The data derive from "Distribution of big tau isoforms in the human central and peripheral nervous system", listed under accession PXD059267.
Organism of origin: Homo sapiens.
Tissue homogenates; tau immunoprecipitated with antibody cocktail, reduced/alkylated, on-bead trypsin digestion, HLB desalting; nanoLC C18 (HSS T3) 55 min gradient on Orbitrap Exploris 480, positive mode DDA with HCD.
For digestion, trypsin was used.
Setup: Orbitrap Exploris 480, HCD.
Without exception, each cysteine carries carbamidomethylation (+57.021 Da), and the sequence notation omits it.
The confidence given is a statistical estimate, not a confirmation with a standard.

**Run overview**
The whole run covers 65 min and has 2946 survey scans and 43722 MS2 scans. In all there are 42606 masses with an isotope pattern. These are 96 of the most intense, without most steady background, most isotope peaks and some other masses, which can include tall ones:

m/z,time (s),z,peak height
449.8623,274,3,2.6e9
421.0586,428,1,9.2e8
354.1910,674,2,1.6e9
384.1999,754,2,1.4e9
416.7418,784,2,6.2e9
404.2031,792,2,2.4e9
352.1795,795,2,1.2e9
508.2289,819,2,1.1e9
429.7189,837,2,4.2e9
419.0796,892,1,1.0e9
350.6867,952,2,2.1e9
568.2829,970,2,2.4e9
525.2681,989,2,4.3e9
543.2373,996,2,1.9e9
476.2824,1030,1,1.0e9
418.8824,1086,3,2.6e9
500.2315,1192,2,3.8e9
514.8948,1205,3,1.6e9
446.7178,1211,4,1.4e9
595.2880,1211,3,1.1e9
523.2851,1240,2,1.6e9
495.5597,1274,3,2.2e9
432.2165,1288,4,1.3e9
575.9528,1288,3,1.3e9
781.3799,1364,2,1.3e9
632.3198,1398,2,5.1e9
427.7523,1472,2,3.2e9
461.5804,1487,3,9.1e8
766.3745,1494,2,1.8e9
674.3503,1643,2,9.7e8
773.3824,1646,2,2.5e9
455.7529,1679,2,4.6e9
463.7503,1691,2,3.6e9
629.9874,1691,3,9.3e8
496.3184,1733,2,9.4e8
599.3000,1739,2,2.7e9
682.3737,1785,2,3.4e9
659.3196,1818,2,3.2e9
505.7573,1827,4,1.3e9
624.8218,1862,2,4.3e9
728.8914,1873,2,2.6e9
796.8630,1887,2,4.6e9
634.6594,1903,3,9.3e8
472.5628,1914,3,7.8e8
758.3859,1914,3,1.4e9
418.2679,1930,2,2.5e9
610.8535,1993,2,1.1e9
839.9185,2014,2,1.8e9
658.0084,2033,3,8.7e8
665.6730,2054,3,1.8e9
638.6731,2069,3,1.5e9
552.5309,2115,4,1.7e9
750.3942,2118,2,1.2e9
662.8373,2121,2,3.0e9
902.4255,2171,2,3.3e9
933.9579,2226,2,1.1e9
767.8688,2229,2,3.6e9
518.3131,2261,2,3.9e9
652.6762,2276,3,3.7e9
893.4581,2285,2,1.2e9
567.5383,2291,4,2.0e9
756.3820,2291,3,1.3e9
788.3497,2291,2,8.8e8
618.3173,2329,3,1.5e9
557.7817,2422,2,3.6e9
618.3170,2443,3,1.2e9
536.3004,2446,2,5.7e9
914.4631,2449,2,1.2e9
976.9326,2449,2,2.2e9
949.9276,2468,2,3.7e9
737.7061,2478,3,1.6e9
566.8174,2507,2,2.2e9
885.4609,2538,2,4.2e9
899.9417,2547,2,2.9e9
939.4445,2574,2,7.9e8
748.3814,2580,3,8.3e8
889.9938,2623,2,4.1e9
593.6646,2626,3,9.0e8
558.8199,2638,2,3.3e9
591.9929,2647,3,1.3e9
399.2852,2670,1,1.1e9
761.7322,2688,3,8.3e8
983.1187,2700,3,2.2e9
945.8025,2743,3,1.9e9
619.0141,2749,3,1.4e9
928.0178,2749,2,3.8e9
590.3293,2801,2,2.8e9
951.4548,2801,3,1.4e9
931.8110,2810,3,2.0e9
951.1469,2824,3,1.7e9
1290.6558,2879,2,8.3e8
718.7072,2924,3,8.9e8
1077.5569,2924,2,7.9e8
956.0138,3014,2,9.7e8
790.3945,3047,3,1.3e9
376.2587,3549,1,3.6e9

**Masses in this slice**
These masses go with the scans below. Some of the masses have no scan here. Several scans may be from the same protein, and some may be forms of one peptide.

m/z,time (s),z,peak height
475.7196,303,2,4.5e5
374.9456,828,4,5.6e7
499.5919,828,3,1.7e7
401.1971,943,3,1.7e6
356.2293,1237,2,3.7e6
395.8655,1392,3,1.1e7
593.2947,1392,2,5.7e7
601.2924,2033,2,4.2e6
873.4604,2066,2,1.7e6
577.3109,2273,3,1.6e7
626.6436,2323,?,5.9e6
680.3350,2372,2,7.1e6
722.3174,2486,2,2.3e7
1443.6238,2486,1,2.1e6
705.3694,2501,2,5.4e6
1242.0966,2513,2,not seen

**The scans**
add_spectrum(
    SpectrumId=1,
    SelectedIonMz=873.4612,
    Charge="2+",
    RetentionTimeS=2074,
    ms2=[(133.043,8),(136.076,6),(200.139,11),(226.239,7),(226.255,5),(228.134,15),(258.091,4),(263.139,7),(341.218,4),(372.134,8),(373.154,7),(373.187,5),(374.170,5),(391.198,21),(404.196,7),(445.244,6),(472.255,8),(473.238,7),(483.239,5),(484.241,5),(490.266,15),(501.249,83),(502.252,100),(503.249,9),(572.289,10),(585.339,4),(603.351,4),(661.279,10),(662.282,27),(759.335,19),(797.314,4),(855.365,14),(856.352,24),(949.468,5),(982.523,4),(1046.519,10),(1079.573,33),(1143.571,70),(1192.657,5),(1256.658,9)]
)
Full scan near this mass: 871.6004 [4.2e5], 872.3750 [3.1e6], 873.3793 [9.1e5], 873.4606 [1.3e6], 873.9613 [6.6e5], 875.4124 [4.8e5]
Labelled peaks: 949.468 [y8] | 1046.519 [y9 +P] | 1143.571 [y10 +P] | 572.289 [y10^2] | 1256.658 [y11 +L] | 228.134 [b2 +QV] | 391.198 [b3 +Y] | 490.266 [b4 +V] | 603.351 [b5 +L] | 982.523 [y9-CH4SO] | 1079.573 [y10-CH4SO] | 1192.657 [y11-CH4SO] | 373.187 [b3-H2O] | 374.170 [b3-NH3] | 472.255 [b4-H2O] | 473.238 [b4-NH3] | 585.339 [b5-H2O] | 200.139 [a2] | 136.076 [Y immonium]
Candidate: QVYVLPPPAEEM(+15.99)TKK [favoured, 75%]; alternatively QVYVLPPP(+15.99)AEEMTKK [outside chance, 15%]
Positional isomers that this scan does not fully resolve.

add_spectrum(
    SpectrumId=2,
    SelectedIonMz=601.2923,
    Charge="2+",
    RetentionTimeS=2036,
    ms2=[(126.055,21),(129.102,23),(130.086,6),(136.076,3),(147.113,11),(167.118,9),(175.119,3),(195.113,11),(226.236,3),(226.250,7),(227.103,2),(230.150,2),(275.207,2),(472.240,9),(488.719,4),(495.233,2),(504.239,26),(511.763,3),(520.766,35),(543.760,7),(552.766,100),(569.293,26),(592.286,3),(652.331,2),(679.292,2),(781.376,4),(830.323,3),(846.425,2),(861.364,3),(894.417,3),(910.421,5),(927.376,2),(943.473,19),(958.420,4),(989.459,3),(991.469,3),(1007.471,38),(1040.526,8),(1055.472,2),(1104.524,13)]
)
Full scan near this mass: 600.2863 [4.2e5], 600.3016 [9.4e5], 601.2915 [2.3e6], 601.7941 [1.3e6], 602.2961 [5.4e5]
Labelled peaks: 147.113 [y1 +K] | 275.207 [y2 +K] | 652.331 [y5 +EM(+15.99)T] | 781.376 [y6 +E] | 910.421 [y7 +E] | 1007.471 [y8 +P] | 504.239 [y8^2] | 1104.524 [y9 +P] | 552.766 [y9^2] | 195.113 [b2 +PP] | 679.292 [b6] | 927.376 [b8 +M(+15.99)T] | 1055.472 [b9 +K] | 129.102 [y1-H2O] | 130.086 [y1-NH3] | 846.425 [y7-CH4SO] | 943.473 [y8-CH4SO] | 989.459 [y8-H2O] | 472.240 [y8-CH4SO^2] | 495.233 [y8-H2O^2] | 1040.526 [y9-CH4SO] | 520.766 [y9-CH4SO^2] | 543.760 [y9-H2O^2] | 991.469 [b9-CH4SO] | 167.118 [a2] | 569.293 [precursor-CH4SO^2] | 592.286 [precursor-H2O^2] | 227.103 [internal PE] | 230.150 [internal TK]
Candidate: PPPEEEM(+15.99)TKK [secure, 99%]

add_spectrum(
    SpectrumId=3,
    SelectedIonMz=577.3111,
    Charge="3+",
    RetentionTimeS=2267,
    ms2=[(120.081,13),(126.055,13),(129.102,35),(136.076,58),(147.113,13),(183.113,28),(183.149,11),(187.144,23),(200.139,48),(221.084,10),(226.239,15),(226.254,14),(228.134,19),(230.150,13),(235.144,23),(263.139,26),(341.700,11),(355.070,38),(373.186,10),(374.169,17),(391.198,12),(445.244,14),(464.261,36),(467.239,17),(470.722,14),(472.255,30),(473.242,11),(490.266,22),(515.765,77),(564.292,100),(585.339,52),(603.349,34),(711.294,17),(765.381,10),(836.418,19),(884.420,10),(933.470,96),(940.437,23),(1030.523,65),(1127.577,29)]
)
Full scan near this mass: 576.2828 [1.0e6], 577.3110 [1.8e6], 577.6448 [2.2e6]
Labelled peaks: 147.113 [y1 +K] | 765.381 [y6] | 836.418 [y7 +A] | 933.470 [y8 +P] | 467.239 [y8^2] | 1030.523 [y9 +P] | 515.765 [y9^2] | 1127.577 [y10 +P] | 564.292 [y10^2] | 228.134 [b2 +QV] | 391.198 [b3 +Y] | 490.266 [b4 +V] | 603.349 [b5 +L] | 129.102 [y1-H2O] | 373.186 [b3-H2O] | 374.169 [b3-NH3] | 472.255 [b4-H2O] | 473.242 [b4-NH3] | 585.339 [b5-H2O] | 200.139 [a2] | 230.150 [internal TK] | 235.144 [internal VY-CO] | 263.139 [internal VY] | 136.076 [Y immonium]
Candidate: QVYVLPPPAEEMTKK [secure, 99%]

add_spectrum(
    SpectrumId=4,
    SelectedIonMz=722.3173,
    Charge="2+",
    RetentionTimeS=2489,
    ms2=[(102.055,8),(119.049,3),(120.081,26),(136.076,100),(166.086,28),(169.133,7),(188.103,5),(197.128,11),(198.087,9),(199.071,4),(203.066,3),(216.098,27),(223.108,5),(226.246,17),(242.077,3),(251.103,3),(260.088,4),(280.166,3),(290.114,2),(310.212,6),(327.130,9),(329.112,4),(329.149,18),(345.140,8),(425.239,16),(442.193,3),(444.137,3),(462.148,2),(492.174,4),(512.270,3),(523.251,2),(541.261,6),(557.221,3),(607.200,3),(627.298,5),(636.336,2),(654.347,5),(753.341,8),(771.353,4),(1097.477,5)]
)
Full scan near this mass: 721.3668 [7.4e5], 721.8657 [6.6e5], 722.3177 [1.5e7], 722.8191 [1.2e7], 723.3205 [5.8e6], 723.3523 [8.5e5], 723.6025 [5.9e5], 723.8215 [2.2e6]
Labelled peaks: 166.086 [y1 +F] | 329.149 [y2 +Y] | 216.098 [b2 +NT] | 345.140 [b3 +E] | 442.193 [b4 +P] | 541.261 [b5 +V] | 654.347 [b6 +L] | 198.087 [b2-H2O] | 199.071 [b2-NH3] | 327.130 [b3-H2O] | 523.251 [b5-H2O] | 636.336 [b6-H2O] | 1097.477 [b11-H2O] | 188.103 [a2] | 169.133 [internal PV-CO] | 197.128 [internal PV] | 203.066 [internal DS] | 223.108 [internal SY-CO] | 242.077 [internal SDG-H2O] | 251.103 [internal SY] | 260.088 [internal SDG] | 310.212 [internal PVL] | 425.239 [internal PVLD] | 512.270 [internal PVLDS] | 627.298 [internal PVLDSD] | 102.055 [E immonium] | 120.081 [F immonium] | 136.076 [Y immonium]
Candidate: NTEPVLDSDGSYF [secure, 99%]

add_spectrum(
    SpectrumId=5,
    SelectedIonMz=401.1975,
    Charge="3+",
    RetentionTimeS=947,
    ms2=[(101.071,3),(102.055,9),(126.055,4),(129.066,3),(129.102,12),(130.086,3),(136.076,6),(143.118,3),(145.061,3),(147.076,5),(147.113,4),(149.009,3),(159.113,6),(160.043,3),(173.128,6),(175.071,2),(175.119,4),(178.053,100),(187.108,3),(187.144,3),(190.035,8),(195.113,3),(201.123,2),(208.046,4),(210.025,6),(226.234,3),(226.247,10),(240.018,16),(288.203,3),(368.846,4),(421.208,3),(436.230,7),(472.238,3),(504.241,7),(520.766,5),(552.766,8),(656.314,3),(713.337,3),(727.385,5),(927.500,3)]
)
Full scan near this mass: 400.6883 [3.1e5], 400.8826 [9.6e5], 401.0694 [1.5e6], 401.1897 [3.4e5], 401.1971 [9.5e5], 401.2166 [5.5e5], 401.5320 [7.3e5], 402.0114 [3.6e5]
Same neutral mass as scan 2, at another charge, but 18 min earlier. The peaks in common include that scan's b2, y1, y8^2 and y9^2.
Labelled peaks: 147.113 [y1 +K] | 504.241 [y8^2] | 552.766 [y9^2 +P] | 368.846 [y9^3] | 195.113 [b2 +PP] | 421.208 [b4 +PE] | 129.102 [y1-H2O] | 130.086 [y1-NH3] | 472.238 [y8-CH4SO^2] | 520.766 [y9-CH4SO^2] | 102.055 [E immonium]
Candidate: PPPEEEM(+15.99)TKK [favoured, 75%]

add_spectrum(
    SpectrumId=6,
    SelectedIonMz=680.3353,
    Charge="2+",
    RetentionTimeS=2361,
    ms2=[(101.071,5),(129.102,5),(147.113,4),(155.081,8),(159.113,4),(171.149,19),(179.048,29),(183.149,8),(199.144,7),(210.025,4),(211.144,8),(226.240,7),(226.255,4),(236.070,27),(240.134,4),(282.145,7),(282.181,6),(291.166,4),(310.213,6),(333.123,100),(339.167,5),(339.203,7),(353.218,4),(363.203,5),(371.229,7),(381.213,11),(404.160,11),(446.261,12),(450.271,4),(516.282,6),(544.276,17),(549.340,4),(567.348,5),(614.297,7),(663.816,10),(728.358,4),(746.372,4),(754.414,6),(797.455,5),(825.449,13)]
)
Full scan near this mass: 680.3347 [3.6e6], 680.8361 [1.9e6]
Labelled peaks: 179.048 [y1 +C] | 236.070 [y2 +G] | 333.123 [y3 +P] | 404.160 [y4 +A] | 614.297 [y6 +PL] | 746.372 [b7] | 282.145 [b3-H2O] | 728.358 [b7-H2O] | 155.081 [internal PG] | 183.149 [internal PL-CO] | 211.144 [internal PL] | 282.181 [internal PLA] | 339.203 [internal LAPG] | 381.213 [internal PPSV] | 544.276 [internal PPSVY]
Candidate: TTPPSVYPLAPGC [probable, 90%]

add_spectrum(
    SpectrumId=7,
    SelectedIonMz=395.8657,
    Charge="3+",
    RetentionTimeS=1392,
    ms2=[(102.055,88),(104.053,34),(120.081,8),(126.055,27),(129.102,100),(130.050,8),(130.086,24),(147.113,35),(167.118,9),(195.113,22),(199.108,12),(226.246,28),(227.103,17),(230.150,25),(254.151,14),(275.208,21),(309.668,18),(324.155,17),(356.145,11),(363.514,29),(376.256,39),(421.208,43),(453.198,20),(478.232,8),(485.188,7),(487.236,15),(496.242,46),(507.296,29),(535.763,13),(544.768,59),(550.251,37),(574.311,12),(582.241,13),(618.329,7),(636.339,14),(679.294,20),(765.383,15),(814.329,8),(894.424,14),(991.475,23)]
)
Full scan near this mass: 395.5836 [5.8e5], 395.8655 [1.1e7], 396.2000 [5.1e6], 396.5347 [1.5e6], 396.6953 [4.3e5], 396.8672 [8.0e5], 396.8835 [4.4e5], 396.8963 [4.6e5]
Against scan 2, the neutral mass is about 15.99 Da lighter. The peaks in common include that scan's b2, b6, y1 and y2. Shifted by that mass, divided by the ion's charge: that scan's y5 to 636.339, y6 to 765.383, y7 to 894.424, y8 to 991.475, y8^2 to 496.242.
Labelled peaks: 147.113 [y1 +K] | 275.208 [y2 +K] | 376.256 [y3 +T] | 507.296 [y4 +M] | 254.151 [y4^2] | 636.339 [y5 +E] | 765.383 [y6 +E] | 894.424 [y7 +E] | 991.475 [y8 +P] | 496.242 [y8^2] | 544.768 [y9^2 +P] | 363.514 [y9^3] | 195.113 [b2 +PP] | 421.208 [b4 +PE] | 550.251 [b5 +E] | 679.294 [b6 +E] | 129.102 [y1-H2O] | 130.086 [y1-NH3] | 618.329 [y5-H2O] | 309.668 [y5-H2O^2] | 487.236 [y8-H2O^2] | 535.763 [y9-H2O^2] | 167.118 [a2] | 199.108 [internal PE-CO] | 227.103 [internal PE] | 230.150 [internal TK] | 324.155 [internal PPE] | 356.145 [internal PEE] | 453.198 [internal PPEE] | 485.188 [internal PEEE] | 582.241 [internal PPEEE] | 102.055 [E immonium] | 104.053 [M immonium]
Candidate: PPPEEEMTKK [secure, 99%]

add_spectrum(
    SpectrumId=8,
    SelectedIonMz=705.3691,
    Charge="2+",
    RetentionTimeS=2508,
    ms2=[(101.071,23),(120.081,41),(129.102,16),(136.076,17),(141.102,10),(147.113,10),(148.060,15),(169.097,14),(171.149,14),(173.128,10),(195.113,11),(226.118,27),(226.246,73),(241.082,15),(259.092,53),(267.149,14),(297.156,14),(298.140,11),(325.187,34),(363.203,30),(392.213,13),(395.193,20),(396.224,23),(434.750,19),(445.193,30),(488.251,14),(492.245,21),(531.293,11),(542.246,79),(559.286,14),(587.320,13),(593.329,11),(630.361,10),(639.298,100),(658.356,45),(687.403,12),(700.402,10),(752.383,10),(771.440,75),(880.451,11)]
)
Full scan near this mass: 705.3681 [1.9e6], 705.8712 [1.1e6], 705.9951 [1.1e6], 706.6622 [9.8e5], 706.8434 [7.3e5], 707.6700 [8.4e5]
Labelled peaks: 148.060 [y1 +E] | 445.193 [y4 +PAE] | 542.246 [y5 +P] | 639.298 [y6 +P] | 752.383 [y7 +L] | 169.097 [b2 +AP] | 297.156 [b3 +Q] | 396.224 [b4 +V] | 559.286 [b5 +Y] | 658.356 [b6 +V] | 771.440 [b7 +L] | 259.092 [y2-H2O] | 141.102 [a2] | 531.293 [a5] | 630.361 [a6] | 195.113 [internal PP] | 226.118 [internal PQ] | 298.140 [internal PAE] | 325.187 [internal PQV] | 363.203 [internal PPPA] | 395.193 [internal PPAE] | 488.251 [internal PQVY] | 492.245 [internal PPPAE] | 587.320 [internal PQVYV] | 700.402 [internal PQVYVL] | 101.071 [Q immonium] | 136.076 [Y immonium]
Candidate: APQVYVLPPPAEE [secure, 99%]

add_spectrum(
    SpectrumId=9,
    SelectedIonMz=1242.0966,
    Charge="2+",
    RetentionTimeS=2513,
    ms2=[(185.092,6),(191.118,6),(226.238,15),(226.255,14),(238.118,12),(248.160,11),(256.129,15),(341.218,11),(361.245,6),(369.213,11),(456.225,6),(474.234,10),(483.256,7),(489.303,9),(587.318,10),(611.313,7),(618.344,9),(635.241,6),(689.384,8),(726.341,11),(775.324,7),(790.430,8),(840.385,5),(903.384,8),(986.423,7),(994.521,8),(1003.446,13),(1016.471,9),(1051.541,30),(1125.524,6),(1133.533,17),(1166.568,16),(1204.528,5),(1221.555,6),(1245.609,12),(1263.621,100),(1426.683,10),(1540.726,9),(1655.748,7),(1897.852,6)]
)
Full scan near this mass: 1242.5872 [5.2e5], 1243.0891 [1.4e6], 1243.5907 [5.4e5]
Labelled peaks: 248.160 [y2 +TK] | 361.245 [y3 +I] | 489.303 [y4 +Q] | 618.344 [y5 +E] | 689.384 [y6 +A] | 790.430 [y7 +T] | 994.521 [y9 +GF] | 1051.541 [y10 +G] | 474.234 [b5] | 587.318 [b6 +I] | 1221.555 [b11] | 1245.609 [y12-NH3] | 456.225 [b5-H2O] | 1204.528 [b11-NH3] | 191.118 [a2] | 238.118 [internal PSA-H2O] | 256.129 [internal PSA] | 369.213 [internal PSAI] | 483.256 [internal PSAIN] | 611.313 [internal PSAINQ]
Candidate: AFPSAINQDNYPNGGFTAEQITK [secure, 99%]
From: Glutamyl endopeptidase (sspA, P0C1U8, Staphylococcus aureus), a common contaminant

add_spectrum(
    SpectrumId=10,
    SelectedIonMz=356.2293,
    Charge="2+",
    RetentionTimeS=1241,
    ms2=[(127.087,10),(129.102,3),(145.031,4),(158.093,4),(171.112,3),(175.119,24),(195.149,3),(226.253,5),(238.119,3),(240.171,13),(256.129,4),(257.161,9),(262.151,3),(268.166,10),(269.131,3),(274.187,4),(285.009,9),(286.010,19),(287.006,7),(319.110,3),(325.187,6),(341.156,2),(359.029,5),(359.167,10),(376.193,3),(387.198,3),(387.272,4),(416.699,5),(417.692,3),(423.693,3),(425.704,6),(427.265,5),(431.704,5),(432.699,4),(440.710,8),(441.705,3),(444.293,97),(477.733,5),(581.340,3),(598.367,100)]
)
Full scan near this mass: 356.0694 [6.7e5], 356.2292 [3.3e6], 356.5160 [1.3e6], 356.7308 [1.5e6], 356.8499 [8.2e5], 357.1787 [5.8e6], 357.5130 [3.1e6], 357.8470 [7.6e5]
Labelled peaks: 274.187 [y2 +RV] | 387.272 [y3 +L] | 444.293 [y4 +G] | 598.367 [y6 +GP] | 171.112 [b2 +LG] | 268.166 [b3 +P] | 325.187 [b4 +G] | 257.161 [y2-NH3] | 427.265 [y4-NH3] | 581.340 [y6-NH3] | 240.171 [a3]
Candidate: LGPGLRV [probable, 95%]
From: Thiosulfate sulfurtransferase (TST, Q16762)

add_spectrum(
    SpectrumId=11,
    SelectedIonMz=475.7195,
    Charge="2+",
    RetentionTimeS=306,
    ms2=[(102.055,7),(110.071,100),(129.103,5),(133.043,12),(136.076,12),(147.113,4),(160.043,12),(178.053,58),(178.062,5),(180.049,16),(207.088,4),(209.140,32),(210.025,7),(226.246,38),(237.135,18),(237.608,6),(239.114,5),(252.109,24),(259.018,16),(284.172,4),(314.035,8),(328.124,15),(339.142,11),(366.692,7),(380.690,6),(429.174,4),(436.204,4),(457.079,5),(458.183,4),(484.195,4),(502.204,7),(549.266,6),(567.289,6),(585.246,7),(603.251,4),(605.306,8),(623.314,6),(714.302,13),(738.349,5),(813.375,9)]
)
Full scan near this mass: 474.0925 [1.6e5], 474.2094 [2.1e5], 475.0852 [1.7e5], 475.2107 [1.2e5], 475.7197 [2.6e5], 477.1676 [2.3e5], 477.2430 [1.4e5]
Labelled peaks: 328.124 [y3 +HGD] | 429.174 [y4 +T] | 714.302 [y7 +VDA] | 813.375 [y8 +V] | 237.135 [b2 +HV] | 623.314 [b6] | 380.690 [b7^2 +H] | 605.306 [b6-H2O] | 209.140 [a2] | 239.114 [internal TH] | 110.071 [H immonium]
Candidate: HVVDATHGD [secure, 99%]
From: Glutamyl endopeptidase (sspA, P0C1U8, Staphylococcus aureus), a common contaminant

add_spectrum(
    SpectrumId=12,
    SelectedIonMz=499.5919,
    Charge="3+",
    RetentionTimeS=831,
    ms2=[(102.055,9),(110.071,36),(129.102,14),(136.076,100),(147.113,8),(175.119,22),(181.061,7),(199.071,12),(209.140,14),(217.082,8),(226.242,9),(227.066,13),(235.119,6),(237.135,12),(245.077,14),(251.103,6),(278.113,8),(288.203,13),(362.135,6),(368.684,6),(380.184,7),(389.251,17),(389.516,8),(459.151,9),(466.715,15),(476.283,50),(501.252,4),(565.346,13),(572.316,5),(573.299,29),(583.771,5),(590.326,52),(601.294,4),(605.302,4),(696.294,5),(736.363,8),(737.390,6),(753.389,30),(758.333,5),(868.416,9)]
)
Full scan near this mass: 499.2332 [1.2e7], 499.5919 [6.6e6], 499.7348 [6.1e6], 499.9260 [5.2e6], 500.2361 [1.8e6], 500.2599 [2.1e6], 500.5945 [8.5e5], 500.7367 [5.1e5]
Labelled peaks: 147.113 [y1 +K] | 565.346 [y5] | 737.390 [y7 +GD] | 237.135 [b2 +HV] | 466.715 [b9^2] | 583.771 [b11^2 +PH] | 129.102 [y1-H2O] | 605.302 [b6-H2O] | 209.140 [a2] | 110.071 [H immonium]
Candidate: HVVDATHGDPHALK [probable, 90%]
From: Glutamyl endopeptidase (sspA, P0C1U8, Staphylococcus aureus), a common contaminant
Likely also present: EDYNSTLR, charge 2, m/z 499.23; its peaks: 175.119 [y1] | 245.077 [b2] | 288.203 [y2] | 389.251 [y3] | 476.283 [y4] | 590.326 [y5] | 753.389 [y6] | 868.416 [y7]

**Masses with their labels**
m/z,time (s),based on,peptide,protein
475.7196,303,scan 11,HVVDATHGD,"sspA of Staphylococcus aureus, a contaminant"
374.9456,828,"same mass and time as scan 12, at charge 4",HVVDATHGDPHALK,"sspA of Staphylococcus aureus, a contaminant"
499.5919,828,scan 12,HVVDATHGDPHALK,"sspA of Staphylococcus aureus, a contaminant"
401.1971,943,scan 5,PPPEEEM(+15.99)TKK (uncertain),-
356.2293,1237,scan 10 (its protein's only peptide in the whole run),LGPGLRV,TST (rests on one peptide)
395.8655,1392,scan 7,PPPEEEMTKK,-
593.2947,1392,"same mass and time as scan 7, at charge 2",PPPEEEMTKK,-
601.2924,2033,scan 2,PPPEEEM(+15.99)TKK,-
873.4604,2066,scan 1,QVYVLPPPAEEM(+15.99)TKK (site uncertain),-
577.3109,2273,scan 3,QVYVLPPPAEEMTKK,-
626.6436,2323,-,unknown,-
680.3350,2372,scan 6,TTPPSVYPLAPGC,-
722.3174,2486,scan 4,NTEPVLDSDGSYF,-
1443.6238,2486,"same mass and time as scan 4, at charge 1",NTEPVLDSDGSYF,-
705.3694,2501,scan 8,APQVYVLPPPAEE,-
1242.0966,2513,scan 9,AFPSAINQDNYPNGGFTAEQITK,"sspA of Staphylococcus aureus, a contaminant"

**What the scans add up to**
- Scans 9, 11 and 12: 3 peptides of Glutamyl endopeptidase (sspA, P0C1U8, Staphylococcus aureus), a common contaminant. These scans cover residues 119-155 of its 336 residues.